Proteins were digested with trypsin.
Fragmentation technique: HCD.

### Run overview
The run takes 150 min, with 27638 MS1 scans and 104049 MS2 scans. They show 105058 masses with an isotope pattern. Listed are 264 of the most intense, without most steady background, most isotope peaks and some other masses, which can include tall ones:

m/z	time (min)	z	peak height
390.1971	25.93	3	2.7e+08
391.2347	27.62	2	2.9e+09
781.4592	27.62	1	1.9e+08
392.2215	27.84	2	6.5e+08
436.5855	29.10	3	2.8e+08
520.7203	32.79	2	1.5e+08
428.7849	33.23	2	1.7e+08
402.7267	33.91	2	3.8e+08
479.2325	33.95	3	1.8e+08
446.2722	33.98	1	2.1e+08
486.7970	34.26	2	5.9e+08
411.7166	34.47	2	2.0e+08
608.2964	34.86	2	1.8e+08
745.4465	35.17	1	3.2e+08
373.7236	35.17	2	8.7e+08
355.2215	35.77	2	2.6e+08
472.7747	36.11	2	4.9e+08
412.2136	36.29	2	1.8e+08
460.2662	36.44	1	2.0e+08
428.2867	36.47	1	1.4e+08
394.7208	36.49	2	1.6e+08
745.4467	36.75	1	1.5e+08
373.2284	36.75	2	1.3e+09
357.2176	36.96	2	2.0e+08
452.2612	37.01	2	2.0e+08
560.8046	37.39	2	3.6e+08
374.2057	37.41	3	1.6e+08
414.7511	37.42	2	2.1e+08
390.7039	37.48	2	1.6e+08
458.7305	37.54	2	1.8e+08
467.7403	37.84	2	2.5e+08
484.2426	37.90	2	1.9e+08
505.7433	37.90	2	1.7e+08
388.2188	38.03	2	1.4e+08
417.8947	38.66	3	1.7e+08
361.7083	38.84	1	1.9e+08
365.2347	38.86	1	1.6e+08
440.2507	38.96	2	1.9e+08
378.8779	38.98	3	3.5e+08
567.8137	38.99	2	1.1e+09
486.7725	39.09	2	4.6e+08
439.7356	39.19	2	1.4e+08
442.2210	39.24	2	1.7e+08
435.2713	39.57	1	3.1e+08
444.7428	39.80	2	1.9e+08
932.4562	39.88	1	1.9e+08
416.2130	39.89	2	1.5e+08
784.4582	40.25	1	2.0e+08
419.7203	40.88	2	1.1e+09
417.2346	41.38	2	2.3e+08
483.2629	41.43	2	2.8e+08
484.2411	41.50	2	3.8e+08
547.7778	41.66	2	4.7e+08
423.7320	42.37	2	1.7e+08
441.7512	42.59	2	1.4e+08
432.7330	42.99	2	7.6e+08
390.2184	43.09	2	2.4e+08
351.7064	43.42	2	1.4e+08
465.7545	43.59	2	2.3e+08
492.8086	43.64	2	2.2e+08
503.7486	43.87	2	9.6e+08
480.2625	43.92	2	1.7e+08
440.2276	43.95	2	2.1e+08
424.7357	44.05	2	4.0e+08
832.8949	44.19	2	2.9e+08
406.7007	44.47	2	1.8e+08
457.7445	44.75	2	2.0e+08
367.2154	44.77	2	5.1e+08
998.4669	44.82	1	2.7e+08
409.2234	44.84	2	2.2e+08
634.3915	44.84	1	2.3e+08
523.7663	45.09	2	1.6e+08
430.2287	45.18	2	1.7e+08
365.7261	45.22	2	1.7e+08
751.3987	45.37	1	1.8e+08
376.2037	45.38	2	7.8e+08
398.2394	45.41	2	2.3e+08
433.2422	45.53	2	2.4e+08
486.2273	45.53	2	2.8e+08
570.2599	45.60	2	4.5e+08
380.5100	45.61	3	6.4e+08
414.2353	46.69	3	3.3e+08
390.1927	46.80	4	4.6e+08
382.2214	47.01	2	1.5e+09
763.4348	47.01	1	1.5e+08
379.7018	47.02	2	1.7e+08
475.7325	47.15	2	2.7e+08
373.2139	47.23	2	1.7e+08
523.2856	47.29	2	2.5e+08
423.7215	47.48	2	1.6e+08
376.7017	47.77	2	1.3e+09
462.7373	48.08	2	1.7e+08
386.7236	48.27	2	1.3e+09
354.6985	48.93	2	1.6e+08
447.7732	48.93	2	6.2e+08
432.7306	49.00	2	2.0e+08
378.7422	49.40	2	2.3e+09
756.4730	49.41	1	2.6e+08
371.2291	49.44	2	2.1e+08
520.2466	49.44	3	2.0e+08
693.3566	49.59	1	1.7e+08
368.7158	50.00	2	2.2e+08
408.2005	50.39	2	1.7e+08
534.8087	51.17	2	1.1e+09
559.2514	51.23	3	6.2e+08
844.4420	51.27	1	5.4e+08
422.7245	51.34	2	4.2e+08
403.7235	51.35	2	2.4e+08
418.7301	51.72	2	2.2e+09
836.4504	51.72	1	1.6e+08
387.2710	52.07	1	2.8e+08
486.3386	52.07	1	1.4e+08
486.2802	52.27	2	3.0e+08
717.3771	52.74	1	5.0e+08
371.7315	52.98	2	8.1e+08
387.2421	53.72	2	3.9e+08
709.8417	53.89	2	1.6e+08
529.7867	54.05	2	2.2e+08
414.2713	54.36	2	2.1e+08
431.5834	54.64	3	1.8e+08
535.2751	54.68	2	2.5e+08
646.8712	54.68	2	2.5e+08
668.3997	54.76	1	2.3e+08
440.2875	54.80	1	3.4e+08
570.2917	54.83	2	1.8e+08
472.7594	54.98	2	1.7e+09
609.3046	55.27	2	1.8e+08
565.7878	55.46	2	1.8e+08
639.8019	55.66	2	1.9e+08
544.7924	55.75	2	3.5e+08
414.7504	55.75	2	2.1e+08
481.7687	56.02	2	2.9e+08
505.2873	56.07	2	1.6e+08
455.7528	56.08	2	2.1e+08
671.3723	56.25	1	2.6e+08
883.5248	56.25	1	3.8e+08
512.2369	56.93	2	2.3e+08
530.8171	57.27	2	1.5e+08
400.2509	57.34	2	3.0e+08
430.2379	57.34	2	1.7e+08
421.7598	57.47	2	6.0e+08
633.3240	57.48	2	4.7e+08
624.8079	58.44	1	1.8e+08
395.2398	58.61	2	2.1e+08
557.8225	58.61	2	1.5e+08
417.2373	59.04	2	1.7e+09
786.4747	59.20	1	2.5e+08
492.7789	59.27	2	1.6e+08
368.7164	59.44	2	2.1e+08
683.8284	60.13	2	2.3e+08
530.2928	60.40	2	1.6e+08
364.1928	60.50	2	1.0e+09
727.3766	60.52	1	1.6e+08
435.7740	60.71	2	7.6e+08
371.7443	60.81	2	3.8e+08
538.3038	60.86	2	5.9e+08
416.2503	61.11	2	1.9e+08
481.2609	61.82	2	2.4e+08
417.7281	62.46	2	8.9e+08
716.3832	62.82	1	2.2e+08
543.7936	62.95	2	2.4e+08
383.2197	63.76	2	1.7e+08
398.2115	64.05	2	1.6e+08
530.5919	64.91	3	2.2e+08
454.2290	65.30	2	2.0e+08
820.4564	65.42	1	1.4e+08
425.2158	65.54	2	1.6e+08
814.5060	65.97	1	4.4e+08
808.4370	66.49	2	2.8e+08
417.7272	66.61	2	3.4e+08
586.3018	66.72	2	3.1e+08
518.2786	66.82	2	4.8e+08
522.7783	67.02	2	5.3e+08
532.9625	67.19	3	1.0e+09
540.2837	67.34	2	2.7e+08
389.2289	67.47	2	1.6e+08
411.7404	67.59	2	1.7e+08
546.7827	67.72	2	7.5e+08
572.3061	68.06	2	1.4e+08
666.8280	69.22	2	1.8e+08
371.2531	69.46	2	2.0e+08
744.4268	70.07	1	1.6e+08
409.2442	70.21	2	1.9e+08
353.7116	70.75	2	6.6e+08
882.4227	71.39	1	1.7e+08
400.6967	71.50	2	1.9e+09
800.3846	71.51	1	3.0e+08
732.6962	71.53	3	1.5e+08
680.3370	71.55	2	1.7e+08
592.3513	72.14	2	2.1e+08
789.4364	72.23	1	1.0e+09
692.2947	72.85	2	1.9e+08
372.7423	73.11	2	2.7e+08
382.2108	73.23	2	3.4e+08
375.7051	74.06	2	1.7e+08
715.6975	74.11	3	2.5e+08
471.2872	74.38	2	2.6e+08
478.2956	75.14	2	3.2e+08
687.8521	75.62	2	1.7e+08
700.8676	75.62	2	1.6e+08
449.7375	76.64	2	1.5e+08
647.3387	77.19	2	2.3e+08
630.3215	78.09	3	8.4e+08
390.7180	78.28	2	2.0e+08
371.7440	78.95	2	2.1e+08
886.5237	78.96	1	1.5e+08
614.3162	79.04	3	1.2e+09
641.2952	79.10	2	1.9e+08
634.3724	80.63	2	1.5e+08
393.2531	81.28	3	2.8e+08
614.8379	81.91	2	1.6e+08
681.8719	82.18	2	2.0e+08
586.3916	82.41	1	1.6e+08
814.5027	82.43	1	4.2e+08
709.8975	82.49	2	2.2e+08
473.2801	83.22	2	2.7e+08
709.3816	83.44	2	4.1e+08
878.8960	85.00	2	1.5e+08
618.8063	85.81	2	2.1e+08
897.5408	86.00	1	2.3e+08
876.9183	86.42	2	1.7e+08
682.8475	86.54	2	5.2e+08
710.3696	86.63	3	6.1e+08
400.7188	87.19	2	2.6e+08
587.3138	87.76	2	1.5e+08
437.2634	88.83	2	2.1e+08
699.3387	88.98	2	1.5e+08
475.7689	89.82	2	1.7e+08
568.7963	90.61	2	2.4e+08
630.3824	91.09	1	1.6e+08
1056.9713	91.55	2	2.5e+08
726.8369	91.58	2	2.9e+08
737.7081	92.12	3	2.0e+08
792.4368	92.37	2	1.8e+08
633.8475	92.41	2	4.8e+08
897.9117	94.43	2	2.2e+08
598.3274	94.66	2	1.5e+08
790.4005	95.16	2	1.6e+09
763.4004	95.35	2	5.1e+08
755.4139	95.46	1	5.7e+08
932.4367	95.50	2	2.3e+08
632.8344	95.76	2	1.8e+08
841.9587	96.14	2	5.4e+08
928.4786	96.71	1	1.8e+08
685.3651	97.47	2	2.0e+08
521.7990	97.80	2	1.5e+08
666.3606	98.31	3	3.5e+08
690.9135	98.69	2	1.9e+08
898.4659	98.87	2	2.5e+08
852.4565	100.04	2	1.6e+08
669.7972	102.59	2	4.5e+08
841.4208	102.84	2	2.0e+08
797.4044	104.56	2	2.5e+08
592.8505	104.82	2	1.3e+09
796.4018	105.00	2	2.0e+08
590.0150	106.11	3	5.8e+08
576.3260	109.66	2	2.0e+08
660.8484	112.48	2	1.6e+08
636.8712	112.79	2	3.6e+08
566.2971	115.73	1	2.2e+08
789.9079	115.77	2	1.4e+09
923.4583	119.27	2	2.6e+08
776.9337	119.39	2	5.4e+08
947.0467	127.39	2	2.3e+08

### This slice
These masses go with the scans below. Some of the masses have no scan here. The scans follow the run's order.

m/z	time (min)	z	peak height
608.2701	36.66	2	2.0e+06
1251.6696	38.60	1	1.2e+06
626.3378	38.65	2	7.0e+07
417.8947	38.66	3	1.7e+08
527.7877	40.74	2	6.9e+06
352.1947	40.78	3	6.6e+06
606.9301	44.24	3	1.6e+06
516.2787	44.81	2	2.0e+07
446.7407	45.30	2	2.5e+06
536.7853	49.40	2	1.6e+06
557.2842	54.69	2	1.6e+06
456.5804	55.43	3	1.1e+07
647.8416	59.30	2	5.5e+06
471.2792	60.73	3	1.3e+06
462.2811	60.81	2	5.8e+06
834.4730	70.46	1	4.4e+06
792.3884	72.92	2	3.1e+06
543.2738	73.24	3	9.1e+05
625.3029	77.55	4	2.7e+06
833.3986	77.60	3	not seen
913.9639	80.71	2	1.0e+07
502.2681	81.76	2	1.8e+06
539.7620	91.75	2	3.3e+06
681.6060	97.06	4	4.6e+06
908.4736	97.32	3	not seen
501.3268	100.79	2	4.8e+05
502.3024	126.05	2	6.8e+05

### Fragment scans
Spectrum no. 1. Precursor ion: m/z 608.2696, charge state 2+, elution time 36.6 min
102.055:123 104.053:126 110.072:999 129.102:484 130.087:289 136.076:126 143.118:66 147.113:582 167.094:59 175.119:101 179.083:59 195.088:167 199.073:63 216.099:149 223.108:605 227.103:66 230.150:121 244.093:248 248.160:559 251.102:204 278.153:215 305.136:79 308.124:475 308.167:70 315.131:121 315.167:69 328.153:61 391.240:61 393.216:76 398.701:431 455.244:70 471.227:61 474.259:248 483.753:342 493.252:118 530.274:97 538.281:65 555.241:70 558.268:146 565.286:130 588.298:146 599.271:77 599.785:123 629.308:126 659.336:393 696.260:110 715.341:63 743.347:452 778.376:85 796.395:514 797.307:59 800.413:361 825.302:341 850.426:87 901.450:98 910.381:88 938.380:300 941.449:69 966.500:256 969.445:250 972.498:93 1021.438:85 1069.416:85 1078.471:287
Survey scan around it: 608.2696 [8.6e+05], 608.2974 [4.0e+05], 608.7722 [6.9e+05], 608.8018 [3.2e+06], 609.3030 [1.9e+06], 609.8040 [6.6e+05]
Ions assigned: y1+ +K 147.11; y2+ +M 278.15; y3+ +L 391.24; y6+ +EEE 778.38; y8+ +NE 1021.44; y9+ +G 1078.47; b2+ +HG 195.09; b6+ 696.26; b7+ +E 825.30; b8+ +L 938.38; b9+ +M 1069.42; y1-H2O+ 129.10; y1-NH3+ 130.09; a2+ 167.09; a7+ 797.31; prec-H2O++ 599.27; immonium E 102.06; immonium M 104.05; immonium H 110.07
Top candidate: HGNEEEELMK (prob. 0.99)
Likely co-fragmented peptide: SYGLHANPETK [z=2] - y2+ 248.16; b2+ 251.10; b3+ 308.12; y4+ 474.26; b5+ 558.27; y5+ 588.30; b6+ 629.31; y6+ 659.34; b7+ 743.35; y7+ 796.40; y9+ 966.50; b9+ 969.45

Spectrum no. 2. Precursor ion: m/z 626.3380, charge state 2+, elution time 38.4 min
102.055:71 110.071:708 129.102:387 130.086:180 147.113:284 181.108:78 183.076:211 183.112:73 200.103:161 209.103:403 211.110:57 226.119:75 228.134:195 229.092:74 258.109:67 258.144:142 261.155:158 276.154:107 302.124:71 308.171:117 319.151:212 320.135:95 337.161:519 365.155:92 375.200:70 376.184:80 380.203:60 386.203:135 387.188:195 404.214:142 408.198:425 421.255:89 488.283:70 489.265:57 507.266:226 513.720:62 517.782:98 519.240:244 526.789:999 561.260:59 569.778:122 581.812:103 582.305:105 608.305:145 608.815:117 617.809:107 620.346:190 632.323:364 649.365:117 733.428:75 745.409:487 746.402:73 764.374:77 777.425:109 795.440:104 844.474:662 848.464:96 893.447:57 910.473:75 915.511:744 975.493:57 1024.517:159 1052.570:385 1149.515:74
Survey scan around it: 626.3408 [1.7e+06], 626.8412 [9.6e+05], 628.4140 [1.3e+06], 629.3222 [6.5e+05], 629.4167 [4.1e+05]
Ions assigned: y1+ +K 147.11; y2+ +E 276.15; y3+ +Q 404.21; y4+ +D 519.24; y5+ +L 632.32; y6+ +I 745.41; y7+ +V 844.47; y8+ +A 915.51; y9+ +H 1052.57; y9++ 526.79; b2+ +AQ 200.10; b3+ +H 337.16; b4+ +A 408.20; b5+ +V 507.27; b6+ +I 620.35; b7+ +L 733.43; b8+ +D 848.46; y1-H2O+ 129.10; y1-NH3+ 130.09; y2-H2O+ 258.14; y3-H2O+ 386.20; y3-NH3+ 387.19; y9-H2O++ 517.78; y10-H2O++ 581.81; y10-NH3++ 582.31; b2-NH3+ 183.08; b3-H2O+ 319.15; b3-NH3+ 320.14; a4+ 380.20; int. HA-CO 181.11; int. HA 209.10; int. QE 258.11; int. HAV 308.17; int. HAVI 421.26; immonium E 102.06; immonium H 110.07
Top candidate: AQHAVILDQEK (prob. 0.99)

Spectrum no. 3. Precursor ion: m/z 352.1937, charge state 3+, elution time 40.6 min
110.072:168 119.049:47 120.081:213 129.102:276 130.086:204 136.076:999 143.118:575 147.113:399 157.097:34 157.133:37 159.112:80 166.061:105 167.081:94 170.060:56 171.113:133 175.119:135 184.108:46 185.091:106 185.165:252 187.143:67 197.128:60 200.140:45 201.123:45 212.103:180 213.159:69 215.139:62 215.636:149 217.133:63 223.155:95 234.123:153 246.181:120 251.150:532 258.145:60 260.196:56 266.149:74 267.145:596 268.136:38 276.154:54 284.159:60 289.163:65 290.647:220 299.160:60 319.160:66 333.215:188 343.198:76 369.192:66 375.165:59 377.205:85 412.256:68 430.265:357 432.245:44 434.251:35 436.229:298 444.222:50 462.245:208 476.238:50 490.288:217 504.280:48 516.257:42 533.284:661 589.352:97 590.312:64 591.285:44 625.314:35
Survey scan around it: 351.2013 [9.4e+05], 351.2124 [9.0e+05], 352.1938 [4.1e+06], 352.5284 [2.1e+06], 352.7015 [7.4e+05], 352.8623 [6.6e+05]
Ions assigned: y1+ +K 147.11; y2+ +V 246.18; y3+ +S 333.22; y4+ +P 430.27; y4++ 215.64; b2+ +LH 251.15; b4+ +PN 462.25; b5+ +Y 625.31; y1-H2O+ 129.10; y1-NH3+ 130.09; y4-H2O+ 412.26; a2+ 223.16; a4+ 434.25; int. PSV-H2O 266.15; int. PSV 284.16; int. PNY 375.17; immonium H 110.07; immonium Y 136.08
Top candidate: LHPNYPSVK (prob. 0.99)

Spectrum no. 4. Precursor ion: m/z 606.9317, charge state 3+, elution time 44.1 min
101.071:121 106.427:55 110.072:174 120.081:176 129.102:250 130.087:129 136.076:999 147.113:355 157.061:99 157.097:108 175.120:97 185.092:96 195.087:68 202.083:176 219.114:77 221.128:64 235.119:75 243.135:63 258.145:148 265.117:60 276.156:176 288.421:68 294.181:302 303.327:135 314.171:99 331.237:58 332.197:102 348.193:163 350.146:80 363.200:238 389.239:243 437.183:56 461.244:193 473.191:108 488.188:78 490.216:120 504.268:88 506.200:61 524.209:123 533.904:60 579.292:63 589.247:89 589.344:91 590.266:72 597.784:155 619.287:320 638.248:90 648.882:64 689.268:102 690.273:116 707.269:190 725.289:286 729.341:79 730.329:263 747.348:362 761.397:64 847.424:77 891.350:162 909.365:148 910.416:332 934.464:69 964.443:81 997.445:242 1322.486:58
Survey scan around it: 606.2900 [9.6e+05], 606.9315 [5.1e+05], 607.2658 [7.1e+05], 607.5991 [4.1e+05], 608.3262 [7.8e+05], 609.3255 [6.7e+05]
Ions assigned: y1+ +K 147.11; y2+ +E 276.16; y3+ +L 389.24; y4+ +D 504.27; y5+ +D 619.29; y6+ +Q 747.35; y7+ +Y 910.42; y8+ +S 997.45; b2+ +SN 202.08; b6+ 638.25; b7+ +S 725.29; b9+ +PS 909.37; y1-H2O+ 129.10; y1-NH3+ 130.09; y2-H2O+ 258.15; y6-H2O+ 729.34; y6-NH3+ 730.33; y8-H2O++ 490.22; b7-H2O+ 707.27; b9-H2O+ 891.35; int. SP-CO 157.10; int. SP 185.09; int. PH 235.12; int. LE 243.14; int. PHD 350.15; int. DDLE 473.19; int. PHDSS 524.21; immonium Q 101.07; immonium H 110.07; immonium Y 136.08
Top candidate: SNPHDSSPSYQDDLEK (prob. 0.99)

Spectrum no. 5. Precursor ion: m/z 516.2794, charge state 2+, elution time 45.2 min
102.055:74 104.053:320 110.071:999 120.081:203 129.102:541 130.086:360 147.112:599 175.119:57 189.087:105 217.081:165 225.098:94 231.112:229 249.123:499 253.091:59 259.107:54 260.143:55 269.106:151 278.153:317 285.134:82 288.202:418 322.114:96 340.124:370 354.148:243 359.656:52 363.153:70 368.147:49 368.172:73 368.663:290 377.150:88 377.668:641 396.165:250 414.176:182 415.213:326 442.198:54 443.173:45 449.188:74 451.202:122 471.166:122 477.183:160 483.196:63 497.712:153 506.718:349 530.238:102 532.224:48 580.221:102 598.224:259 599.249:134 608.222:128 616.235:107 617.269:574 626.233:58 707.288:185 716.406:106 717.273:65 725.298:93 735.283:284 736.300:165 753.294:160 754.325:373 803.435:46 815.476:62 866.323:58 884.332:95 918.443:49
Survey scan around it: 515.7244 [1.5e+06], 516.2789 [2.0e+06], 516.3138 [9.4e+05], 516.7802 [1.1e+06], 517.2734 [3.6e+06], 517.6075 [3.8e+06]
Ions assigned: nothing assigned
Top candidate: unknown

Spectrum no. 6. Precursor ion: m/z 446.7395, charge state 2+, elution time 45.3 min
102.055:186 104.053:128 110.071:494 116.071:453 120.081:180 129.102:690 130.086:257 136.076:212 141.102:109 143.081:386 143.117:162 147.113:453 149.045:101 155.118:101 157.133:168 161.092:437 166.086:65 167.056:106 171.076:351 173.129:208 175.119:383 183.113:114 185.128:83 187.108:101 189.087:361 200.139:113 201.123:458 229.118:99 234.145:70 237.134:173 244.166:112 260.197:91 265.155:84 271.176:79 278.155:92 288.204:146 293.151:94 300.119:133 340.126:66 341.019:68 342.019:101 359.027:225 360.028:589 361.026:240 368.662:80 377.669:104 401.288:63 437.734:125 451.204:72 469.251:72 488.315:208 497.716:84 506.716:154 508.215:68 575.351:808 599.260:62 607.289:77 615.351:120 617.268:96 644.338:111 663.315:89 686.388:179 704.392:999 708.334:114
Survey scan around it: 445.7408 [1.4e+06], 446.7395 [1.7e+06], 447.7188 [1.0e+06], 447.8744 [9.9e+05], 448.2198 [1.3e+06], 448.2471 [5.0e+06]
Ions assigned: y1+ +R 175.12; y2+ +L 288.20; y3+ +L 401.29; y4+ +S 488.32; y5+ +S 575.35; y6+ +E 704.39; b2+ +ST 189.09; y2-NH3+ 271.18; y6-H2O+ 686.39; b2-H2O+ 171.08; b3-H2O+ 300.12; a2+ 161.09; prec-H2O++ 437.73; immonium E 102.06
Top candidate: STESSLLR (prob. 0.99)

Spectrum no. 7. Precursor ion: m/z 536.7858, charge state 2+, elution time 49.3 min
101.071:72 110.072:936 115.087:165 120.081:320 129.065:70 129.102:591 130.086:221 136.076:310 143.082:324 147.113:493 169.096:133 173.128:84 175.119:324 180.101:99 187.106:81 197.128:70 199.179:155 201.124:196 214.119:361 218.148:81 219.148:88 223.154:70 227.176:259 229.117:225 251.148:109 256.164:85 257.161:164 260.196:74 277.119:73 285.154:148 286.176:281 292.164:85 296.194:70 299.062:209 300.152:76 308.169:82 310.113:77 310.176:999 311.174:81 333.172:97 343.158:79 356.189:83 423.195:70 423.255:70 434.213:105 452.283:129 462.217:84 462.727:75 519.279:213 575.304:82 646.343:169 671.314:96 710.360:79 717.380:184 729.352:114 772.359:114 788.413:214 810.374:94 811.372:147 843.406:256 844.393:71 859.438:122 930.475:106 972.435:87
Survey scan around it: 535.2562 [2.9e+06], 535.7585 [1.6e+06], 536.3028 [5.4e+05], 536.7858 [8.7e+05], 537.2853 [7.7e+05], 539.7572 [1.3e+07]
Ions assigned: y1+ +K 147.11; y2+ +A 218.15; y3+ +D 333.17; y4+ +E 462.22; y5+ +L 575.30; y6+ +A 646.34; y7+ +A 717.38; y8+ +A 788.41; y9+ +A 859.44; y10+ +A 930.48; b2+ +AA 143.08; b3+ +A 214.12; b4+ +A 285.15; b5+ +A 356.19; y1-H2O+ 129.10; y1-NH3+ 130.09; y2-NH3+ 201.12; a2+ 115.09; a4+ 257.16; int. AAL 256.16
Top candidate: AAAAAAALEDAK (prob. 0.99)

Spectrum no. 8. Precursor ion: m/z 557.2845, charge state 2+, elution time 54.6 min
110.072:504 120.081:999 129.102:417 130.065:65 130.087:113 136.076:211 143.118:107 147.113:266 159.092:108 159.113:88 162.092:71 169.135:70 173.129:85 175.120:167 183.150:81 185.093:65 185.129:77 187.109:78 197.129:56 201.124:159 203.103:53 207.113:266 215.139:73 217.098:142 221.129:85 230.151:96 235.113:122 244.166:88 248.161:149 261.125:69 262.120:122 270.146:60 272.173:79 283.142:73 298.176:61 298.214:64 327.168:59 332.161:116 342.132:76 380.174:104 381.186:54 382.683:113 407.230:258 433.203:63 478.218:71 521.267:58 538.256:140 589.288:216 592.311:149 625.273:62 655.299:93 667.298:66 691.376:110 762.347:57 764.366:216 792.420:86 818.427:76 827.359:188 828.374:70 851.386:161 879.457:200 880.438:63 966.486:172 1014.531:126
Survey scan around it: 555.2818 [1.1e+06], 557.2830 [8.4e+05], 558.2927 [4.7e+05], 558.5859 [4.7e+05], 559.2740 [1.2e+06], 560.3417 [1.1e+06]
Ions assigned: y1+ +K 147.11; y3+ +PY 407.23; y4+ +N 521.27; y5+ +A 592.31; y6+ +V 691.38; y7+ +T 792.42; y8+ +S 879.46; y9+ +S 966.49; y1-H2O+ 129.10; y1-NH3+ 130.09; b2-H2O+ 217.10; a2+ 207.11; int. ANP 283.14; immonium F 120.08; immonium Y 136.08
Top candidate: FSSTVANPYK (prob. 0.99)

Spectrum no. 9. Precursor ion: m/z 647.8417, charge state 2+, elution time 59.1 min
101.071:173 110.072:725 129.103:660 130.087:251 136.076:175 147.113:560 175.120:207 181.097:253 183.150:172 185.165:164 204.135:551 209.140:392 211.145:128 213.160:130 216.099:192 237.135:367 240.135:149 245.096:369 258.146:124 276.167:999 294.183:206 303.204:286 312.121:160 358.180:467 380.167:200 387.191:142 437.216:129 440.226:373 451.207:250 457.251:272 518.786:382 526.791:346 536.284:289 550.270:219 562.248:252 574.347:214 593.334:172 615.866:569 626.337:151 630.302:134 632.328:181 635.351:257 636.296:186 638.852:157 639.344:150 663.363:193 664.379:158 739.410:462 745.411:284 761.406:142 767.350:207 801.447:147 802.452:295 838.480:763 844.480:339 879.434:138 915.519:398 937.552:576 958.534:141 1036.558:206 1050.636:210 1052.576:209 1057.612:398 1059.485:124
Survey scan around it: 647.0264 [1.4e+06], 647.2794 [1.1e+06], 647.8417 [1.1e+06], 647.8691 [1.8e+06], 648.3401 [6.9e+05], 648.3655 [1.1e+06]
Against scan 2, this peptide measures about 43.01 Da heavier. Recurring here: that scan's y1+, y5+, y6+, y7+, y8+, y9+ and y9++. Moved by the same mass: that scan's b3+ to 380.17, b4+ to 451.21, b5+ to 550.27, b6+ to 663.36.
Ions assigned: y1+ +K 147.11; y5+ 632.33; y6+ +I 745.41; y7+ +V 844.48; y8+ +A 915.52; y9+ +H 1052.58; y9++ 526.79; b3+ +(+43.01)-AQH 380.17; b4+ +A 451.21; b5+ +V 550.27; b6+ +I 663.36; y1-H2O+ 129.10; y1-NH3+ 130.09; y2-H2O+ 258.15; y3-NH3+ 387.19; immonium Q 101.07; immonium H 110.07
Top candidate: (+43.01)-AQHAVILDQEK (prob. 0.75)

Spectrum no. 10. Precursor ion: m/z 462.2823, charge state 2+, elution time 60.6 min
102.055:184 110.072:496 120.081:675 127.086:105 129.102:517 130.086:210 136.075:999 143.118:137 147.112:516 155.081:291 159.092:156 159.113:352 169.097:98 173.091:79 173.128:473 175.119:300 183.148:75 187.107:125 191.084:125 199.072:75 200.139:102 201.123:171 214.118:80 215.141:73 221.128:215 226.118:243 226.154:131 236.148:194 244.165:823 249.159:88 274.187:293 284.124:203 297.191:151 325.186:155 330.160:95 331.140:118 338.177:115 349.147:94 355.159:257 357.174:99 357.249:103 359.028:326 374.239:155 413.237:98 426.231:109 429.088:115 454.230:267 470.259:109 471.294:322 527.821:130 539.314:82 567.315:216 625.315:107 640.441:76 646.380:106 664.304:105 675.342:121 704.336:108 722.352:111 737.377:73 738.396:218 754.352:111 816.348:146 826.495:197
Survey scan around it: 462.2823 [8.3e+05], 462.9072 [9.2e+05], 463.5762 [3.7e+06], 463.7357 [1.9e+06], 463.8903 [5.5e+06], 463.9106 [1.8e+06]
Ions assigned: y1+ +K 147.11; y2+ +P 244.17; y3+ +I 357.25; y6+ +AVI 640.44; y8+ +GE 826.50; b2+ +PG 155.08; b3+ +E 284.12; b4+ +A 355.16; b5+ +V 454.23; b6+ +I 567.32; y1-H2O+ 129.10; y1-NH3+ 130.09; y2-H2O+ 226.15; a2+ 127.09; a5+ 426.23; a6+ 539.31; int. GEAV 357.17; int. EAVI 413.24; immonium E 102.06
Top candidate: PGEAVIIPK (prob. 0.99)

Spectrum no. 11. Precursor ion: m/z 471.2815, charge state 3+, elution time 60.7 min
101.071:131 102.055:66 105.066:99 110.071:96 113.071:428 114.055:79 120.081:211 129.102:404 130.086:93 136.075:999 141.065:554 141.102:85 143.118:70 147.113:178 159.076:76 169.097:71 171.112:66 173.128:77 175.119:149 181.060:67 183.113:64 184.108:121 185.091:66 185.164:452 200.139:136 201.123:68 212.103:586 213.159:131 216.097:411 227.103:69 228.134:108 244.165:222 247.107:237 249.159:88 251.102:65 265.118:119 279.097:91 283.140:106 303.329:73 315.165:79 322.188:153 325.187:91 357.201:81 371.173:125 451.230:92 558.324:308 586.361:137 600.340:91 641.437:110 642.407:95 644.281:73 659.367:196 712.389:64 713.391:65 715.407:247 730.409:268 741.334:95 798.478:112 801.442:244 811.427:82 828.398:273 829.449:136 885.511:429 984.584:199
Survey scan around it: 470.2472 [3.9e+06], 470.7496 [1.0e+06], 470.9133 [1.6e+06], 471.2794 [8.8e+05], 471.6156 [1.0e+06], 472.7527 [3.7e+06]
Ions assigned: y1+ +K 147.11; y7+ 798.48; y8+ +S 885.51; y9+ +V 984.58; y11++ +SQ 600.34; b2+ +LV 213.16; y1-H2O+ 129.10; y1-NH3+ 130.09; a2+ 185.16; immonium Q 101.07; immonium E 102.06
Top candidate: LVSQVSGVLRPEK (prob. 0.85)

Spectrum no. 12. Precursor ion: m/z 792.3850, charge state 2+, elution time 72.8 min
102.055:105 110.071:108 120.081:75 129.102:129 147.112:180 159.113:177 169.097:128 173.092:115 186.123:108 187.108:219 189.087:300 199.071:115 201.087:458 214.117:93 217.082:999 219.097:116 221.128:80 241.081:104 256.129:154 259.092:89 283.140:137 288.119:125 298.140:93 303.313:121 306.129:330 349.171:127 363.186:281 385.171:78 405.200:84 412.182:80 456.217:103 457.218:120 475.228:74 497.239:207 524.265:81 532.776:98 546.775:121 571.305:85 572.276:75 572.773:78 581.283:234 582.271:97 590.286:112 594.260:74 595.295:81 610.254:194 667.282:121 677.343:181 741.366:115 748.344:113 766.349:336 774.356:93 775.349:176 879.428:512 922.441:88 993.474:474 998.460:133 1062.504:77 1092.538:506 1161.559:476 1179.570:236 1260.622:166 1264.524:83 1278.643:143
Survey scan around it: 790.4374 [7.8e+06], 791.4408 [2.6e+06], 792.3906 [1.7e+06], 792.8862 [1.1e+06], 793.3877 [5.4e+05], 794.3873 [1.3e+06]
Ions assigned: y2+ +EA 219.10; y3+ +S 306.13; y4+ +V 405.20; b2+ +AT 173.09; b3+ +D 288.12; b7+ 610.25; b8+ +G 667.28; b9+ +V 766.35; b10+ +I 879.43; b11+ +N 993.47; b11++ 497.24; b12+ +V 1092.54; b12++ 546.78; b13+ +S 1179.57; b13++ 590.29; b14+ +V 1278.64; y2-H2O+ 201.09; b9-H2O+ 748.34; b13-H2O+ 1161.56; b13-H2O++ 581.28; b14-H2O+ 1260.62; int. VS-CO 159.11; int. VS-H2O 169.10; int. NV-CO 186.12; int. VS 187.11; int. TD-CO 189.09; int. TD-H2O 199.07; int. NV 214.12; int. TD 217.08; immonium E 102.06; immonium H 110.07
Top candidate: ATDGGAHGVINVSVSEA (prob. 0.99)

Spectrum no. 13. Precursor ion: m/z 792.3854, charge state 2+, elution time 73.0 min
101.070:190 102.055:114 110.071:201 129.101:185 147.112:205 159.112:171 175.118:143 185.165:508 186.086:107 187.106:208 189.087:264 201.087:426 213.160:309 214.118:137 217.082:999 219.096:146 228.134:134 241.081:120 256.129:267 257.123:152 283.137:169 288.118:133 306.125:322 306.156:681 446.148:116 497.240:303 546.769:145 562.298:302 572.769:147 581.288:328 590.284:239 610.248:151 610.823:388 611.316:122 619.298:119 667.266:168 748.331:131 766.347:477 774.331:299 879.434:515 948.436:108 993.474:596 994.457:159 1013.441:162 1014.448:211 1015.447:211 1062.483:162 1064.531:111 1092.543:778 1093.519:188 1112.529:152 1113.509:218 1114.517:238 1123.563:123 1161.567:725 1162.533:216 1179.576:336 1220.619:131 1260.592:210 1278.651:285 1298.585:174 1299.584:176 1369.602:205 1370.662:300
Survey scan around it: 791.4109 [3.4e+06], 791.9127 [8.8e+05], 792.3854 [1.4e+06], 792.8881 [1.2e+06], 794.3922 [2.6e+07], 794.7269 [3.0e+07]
Same precursor as scan 12 and at about the same time. Recurring here: that scan's b11++, b12+, b12++, b13+, b13++, b14+, y2+ and y3+.
Ions assigned: y2+ +EA 219.10; y3+ +S 306.13; b3+ +ATD 288.12; b7+ 610.25; b9+ +GV 766.35; b10+ +I 879.43; b11+ +N 993.47; b11++ 497.24; b12+ +V 1092.54; b12++ 546.77; b13+ +S 1179.58; b13++ 590.28; b14+ +V 1278.65; y2-H2O+ 201.09; y13-H2O++ 611.32; b9-H2O+ 748.33; b13-H2O+ 1161.57; b13-NH3+ 1162.53; b13-H2O++ 581.29; int. VS-CO 159.11; int. VI-CO 185.17; int. GGA 186.09; int. VS 187.11; int. TD-CO 189.09; int. VI 213.16; int. NV 214.12; int. TD 217.08; int. IN 228.13; immonium E 102.06; immonium H 110.07
Top candidate: ATDGGAHGVINVSVSEA (prob. 0.99)

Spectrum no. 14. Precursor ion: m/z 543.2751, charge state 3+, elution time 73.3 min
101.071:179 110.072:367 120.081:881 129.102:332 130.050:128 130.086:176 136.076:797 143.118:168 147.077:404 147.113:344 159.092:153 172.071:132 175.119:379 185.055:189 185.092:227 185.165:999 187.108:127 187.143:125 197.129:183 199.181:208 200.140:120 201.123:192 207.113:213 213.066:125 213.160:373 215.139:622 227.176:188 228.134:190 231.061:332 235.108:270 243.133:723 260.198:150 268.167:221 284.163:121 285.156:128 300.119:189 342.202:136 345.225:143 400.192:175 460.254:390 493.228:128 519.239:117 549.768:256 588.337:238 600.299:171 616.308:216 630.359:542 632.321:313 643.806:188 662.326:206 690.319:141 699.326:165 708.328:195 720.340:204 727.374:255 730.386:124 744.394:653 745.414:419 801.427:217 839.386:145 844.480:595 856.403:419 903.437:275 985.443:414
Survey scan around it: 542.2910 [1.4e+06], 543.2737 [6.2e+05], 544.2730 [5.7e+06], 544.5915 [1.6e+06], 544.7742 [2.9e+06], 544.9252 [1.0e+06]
Ions assigned: y1+ +R 175.12; y5+ 662.33; y6++ +H 400.19; y7+ +G 856.40; y8+ +E 985.44; y8++ 493.23; y9++ +L 549.77; y10++ +T 600.30; y11++ +S 643.81; y12++ +E 708.33; b2+ +VL 213.16; b3+ +E 342.20; y7-NH3+ 839.39; y12-H2O++ 699.33; a2+ 185.17; immonium H 110.07; immonium W 159.09
Top candidate: VLESTLEGHSDWVR (prob. 0.99)

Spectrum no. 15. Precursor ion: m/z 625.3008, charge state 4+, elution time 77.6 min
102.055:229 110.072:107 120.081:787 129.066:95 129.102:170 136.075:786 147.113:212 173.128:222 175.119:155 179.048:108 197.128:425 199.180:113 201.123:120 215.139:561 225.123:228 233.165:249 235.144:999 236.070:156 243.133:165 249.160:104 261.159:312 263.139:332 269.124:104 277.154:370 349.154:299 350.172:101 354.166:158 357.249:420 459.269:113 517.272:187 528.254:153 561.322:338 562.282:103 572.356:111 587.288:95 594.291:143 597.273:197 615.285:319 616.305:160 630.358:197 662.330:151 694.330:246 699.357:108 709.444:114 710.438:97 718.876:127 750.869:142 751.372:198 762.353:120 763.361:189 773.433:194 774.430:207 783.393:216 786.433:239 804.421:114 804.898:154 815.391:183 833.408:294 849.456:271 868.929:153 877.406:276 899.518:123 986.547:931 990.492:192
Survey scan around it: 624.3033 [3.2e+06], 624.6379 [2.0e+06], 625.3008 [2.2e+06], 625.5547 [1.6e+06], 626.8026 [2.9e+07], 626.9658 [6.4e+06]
Ions assigned: y1+ +K 147.11; y14++ 804.90; y15++ +G 833.41; y16++ +A 868.93; b5+ 528.25; b6+ +S 615.29; b7+ +F 762.35; y1-H2O+ 129.10; b6-H2O+ 597.27; a6+ 587.29; immonium E 102.06; immonium H 110.07; immonium F 120.08
Top candidate: RADANSFAGPNLDDHQEDLLATK (prob. 0.90)

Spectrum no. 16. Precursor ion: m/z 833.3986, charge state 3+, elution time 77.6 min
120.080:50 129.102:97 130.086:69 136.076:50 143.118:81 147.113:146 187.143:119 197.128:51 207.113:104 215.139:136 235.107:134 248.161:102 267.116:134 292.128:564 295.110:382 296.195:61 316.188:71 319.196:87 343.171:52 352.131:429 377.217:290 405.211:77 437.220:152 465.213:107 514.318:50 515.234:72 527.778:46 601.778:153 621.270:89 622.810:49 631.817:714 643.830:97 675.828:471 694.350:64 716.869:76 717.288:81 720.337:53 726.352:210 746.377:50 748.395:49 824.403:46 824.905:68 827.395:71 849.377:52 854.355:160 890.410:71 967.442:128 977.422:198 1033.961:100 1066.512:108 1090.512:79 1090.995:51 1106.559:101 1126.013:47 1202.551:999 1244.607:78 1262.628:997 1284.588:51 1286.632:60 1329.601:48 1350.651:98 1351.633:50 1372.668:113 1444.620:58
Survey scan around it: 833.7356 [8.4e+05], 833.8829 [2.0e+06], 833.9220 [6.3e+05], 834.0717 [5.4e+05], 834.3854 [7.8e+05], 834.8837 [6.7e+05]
Ions assigned: y1+ +K 147.11; y2+ +T 248.16; y3+ +A 319.20; y9++ 527.78; y11+ +DD 1284.59; b3+ +RAD 343.17; b9+ 890.41; b13+ 1329.60; b14+ +D 1444.62; b18++ 977.42; b19++ +L 1033.96; b20++ +L 1090.51; b21++ +A 1126.01; y1-H2O+ 129.10; y1-NH3+ 130.09; y15-H2O++ 824.40; y15-NH3++ 824.91; prec-H2O+++ 827.40; immonium F 120.08
Top candidate: RADANSFAGPNLDDHQEDLLATK (prob. 0.90)
Likely co-fragmented peptide: M(+15.99)FGLPQQEVSEEEK [z=2] - b2+ 295.11; b3+ 352.13; b4+ 465.21; y5+ 621.27; y6+ 720.34; y7+ 849.38; y10+ 1202.55

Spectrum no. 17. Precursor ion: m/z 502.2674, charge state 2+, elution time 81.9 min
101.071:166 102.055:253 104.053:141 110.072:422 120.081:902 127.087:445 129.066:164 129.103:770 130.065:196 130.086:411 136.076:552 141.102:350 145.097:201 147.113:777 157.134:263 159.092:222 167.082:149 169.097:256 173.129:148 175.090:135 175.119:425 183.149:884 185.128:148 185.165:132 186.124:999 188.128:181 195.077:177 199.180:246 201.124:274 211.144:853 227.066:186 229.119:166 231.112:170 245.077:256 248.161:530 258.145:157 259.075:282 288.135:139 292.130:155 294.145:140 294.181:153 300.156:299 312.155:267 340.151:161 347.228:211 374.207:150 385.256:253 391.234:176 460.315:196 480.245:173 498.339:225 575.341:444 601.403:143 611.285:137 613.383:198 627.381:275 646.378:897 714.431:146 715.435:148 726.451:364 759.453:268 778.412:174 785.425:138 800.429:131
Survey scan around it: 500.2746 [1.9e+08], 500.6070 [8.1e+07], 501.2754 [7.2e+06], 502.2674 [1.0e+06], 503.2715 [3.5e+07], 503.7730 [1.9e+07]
Ions assigned: y1+ +K 147.11; y2+ +T 248.16; y3+ +V 347.23; y4+ +L 460.32; y5+ +D 575.34; y6+ +A 646.38; b2+ +ED 245.08; y1-H2O+ 129.10; y1-NH3+ 130.09; b2-H2O+ 227.07; b3-H2O+ 340.15; a1+ 102.06; int. DIA 300.16
Top candidate: EDIADLVTK (prob. 0.99)

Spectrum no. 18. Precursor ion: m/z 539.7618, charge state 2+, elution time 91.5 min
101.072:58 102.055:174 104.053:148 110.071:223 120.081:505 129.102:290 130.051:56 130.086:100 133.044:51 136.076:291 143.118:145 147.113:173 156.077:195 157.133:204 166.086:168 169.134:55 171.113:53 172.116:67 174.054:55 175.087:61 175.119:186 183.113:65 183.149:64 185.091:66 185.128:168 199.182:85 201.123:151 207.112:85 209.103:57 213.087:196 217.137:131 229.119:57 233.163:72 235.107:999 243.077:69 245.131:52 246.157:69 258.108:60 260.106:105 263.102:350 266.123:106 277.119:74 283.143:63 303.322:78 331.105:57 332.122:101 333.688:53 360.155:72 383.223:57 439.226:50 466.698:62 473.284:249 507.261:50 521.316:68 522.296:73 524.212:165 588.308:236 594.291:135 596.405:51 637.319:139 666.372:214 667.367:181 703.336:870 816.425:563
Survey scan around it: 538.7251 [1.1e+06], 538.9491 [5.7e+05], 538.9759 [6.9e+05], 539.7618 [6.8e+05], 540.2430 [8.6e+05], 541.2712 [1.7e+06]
Ions assigned: y1+ +R 175.12; y2+ +A 246.16; y4+ +LN 473.28; y5+ +D 588.31; y6+ +D 703.34; y7+ +I 816.43; b2+ +DF 263.10; a2+ 235.11; int. ID-CO 201.12; int. ID 229.12; immonium F 120.08
Top candidate: DFIDDLNAR (prob. 0.99)

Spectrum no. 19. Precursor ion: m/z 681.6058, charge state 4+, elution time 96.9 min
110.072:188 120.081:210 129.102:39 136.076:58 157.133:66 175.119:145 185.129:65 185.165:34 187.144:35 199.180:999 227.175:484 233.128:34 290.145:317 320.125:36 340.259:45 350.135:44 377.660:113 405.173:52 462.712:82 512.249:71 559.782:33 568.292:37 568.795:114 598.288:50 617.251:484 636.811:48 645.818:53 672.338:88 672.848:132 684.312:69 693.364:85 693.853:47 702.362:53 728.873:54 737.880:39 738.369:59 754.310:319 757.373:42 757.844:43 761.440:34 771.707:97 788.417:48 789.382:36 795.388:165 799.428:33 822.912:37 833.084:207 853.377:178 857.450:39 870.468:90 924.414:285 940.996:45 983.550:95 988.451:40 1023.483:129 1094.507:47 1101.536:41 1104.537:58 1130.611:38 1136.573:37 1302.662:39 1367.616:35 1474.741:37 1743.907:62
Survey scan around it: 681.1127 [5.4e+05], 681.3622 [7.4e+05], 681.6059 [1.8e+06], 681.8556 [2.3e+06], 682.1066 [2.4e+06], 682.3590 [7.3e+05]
Ions assigned: y1+ +R 175.12; y2+ +D 290.15; y3+ +D 405.17; y5+ +PD 617.25; y6+ +H 754.31; y6++ 377.66; y7+ +V 853.38; y8+ +A 924.41; y8++ 462.71; y9+ +V 1023.48; y9++ 512.25; y11++ +TA 598.29; y13+ +GD 1367.62; y13++ 684.31; y14++ +F 757.84; y21+++ 771.71; y22+++ +A 795.39; y23+++ +I 833.08; b2+ +LI 227.18; b3+ +I 340.26; a2+ 199.18; int. IA-CO 157.13; int. IA 185.13; int. FGD 320.13; immonium H 110.07; immonium F 120.08
Top candidate: LIIATTRPETIFGDTAVAVHPDDDR (prob. 0.99)

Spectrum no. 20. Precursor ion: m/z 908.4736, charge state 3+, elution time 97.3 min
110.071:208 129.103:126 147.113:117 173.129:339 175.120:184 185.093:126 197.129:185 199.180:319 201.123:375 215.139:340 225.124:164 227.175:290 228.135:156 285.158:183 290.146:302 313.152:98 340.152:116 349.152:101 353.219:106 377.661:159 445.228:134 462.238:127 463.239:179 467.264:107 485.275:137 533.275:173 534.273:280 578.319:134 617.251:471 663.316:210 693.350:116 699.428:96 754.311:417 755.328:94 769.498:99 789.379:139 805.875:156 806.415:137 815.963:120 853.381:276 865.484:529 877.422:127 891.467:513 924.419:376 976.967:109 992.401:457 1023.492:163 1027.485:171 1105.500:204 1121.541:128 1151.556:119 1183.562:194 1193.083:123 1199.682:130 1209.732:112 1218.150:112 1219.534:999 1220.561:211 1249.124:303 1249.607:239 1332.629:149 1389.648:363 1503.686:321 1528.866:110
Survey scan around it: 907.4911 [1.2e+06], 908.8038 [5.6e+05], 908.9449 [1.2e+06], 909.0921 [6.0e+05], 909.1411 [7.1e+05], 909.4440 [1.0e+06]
The same neutral mass as scan 19, in a different charge state and at about the same time. The peaks in common include scan 19's y1+, y2+, y5+, y6+, y6++, y7+, y8+ and y9+.
Ions assigned: y1+ +R 175.12; y2+ +D 290.15; y5+ +PDD 617.25; y6+ +H 754.31; y6++ 377.66; y7+ +V 853.38; y8+ +A 924.42; y9+ +V 1023.49; y23++ 1249.12; b2+ +LI 227.18; b7+ 769.50; b11+ 1209.73; b14+ +FGD 1528.87; y15-NH3++ 805.88; y22-H2O++ 1183.56; a2+ 199.18; immonium H 110.07
Top candidate: LIIATTRPETIFGDTAVAVHPDDDR (prob. 0.90)

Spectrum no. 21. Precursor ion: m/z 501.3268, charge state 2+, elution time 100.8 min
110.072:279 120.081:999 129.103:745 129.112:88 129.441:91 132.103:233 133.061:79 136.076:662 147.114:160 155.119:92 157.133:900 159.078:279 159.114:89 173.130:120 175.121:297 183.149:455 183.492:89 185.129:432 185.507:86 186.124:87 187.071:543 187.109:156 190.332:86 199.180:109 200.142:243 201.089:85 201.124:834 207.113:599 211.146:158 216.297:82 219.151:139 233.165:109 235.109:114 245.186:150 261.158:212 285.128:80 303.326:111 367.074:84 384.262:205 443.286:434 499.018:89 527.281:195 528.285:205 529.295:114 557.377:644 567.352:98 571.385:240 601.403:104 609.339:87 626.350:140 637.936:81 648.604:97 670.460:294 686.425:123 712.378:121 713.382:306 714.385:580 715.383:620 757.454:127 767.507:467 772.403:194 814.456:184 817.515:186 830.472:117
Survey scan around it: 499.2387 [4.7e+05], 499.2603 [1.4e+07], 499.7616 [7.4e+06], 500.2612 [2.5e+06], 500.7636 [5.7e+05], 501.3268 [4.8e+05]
Ions assigned: y1+ +L 132.10; y2+ +L 245.19; y4+ +PT 443.29; y5+ +K 571.39; y6+ +V 670.46; y7+ +F 817.52; b2+ +AL 185.13; b7+ 757.45; a2+ 157.13; immonium F 120.08
Top candidate: ALFVKPTLL (prob. 0.99)

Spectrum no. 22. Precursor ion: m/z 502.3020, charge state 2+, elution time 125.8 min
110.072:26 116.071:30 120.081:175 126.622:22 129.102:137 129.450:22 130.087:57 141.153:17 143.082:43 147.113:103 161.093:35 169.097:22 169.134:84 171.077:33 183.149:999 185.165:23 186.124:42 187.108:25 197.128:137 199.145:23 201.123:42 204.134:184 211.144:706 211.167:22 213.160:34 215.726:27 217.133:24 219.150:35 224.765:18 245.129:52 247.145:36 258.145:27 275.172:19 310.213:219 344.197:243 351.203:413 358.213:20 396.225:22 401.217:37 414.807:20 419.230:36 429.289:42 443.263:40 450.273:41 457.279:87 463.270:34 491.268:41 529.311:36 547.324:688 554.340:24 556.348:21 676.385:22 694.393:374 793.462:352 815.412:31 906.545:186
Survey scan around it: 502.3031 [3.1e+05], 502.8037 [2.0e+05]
Ions assigned: y1+ +K 147.11; y2+ +G 204.13; y3+ +F 351.20; y4+ +V 450.27; y5+ +P 547.32; y6+ +F 694.39; y7+ +V 793.46; y8+ +L 906.55; b2+ +PL 211.14; b3+ +V 310.21; b4+ +F 457.28; y1-H2O+ 129.10; y1-NH3+ 130.09; y2-H2O+ 186.12; y2-NH3+ 187.11; a2+ 183.15; a4+ 429.29; int. PV-CO 169.13; int. LV-CO 185.17; int. PV 197.13; int. LV 213.16; int. FP-CO 217.13; int. VF-CO 219.15; int. FP 245.13; int. VF 247.15; int. VFP 344.20; int. PVFG 401.22; int. VFPV 443.26; int. FPVF 491.27; immonium F 120.08
Top candidate: PLVFPVFGK (prob. 0.99)

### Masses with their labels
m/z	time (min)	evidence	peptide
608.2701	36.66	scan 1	HGNEEEELMK
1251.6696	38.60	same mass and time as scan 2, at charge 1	AQHAVILDQEK
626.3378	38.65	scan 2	AQHAVILDQEK
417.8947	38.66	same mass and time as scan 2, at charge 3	AQHAVILDQEK
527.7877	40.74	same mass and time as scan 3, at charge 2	LHPNYPSVK
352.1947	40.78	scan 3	LHPNYPSVK
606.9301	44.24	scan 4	SNPHDSSPSYQDDLEK
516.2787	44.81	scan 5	unknown
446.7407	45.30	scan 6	STESSLLR
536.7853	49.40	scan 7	AAAAAAALEDAK
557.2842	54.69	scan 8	FSSTVANPYK
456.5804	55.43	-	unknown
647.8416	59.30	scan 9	(+43.01)-AQHAVILDQEK (uncertain)
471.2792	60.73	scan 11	LVSQVSGVLRPEK
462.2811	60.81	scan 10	PGEAVIIPK
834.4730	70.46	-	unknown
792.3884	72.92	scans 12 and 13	ATDGGAHGVINVSVSEA
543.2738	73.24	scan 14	VLESTLEGHSDWVR
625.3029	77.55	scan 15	RADANSFAGPNLDDHQEDLLATK
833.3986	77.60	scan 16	RADANSFAGPNLDDHQEDLLATK
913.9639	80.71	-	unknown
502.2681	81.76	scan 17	EDIADLVTK
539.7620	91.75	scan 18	DFIDDLNAR
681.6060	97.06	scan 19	LIIATTRPETIFGDTAVAVHPDDDR
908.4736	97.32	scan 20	LIIATTRPETIFGDTAVAVHPDDDR
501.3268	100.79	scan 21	ALFVKPTLL
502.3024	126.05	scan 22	PLVFPVFGK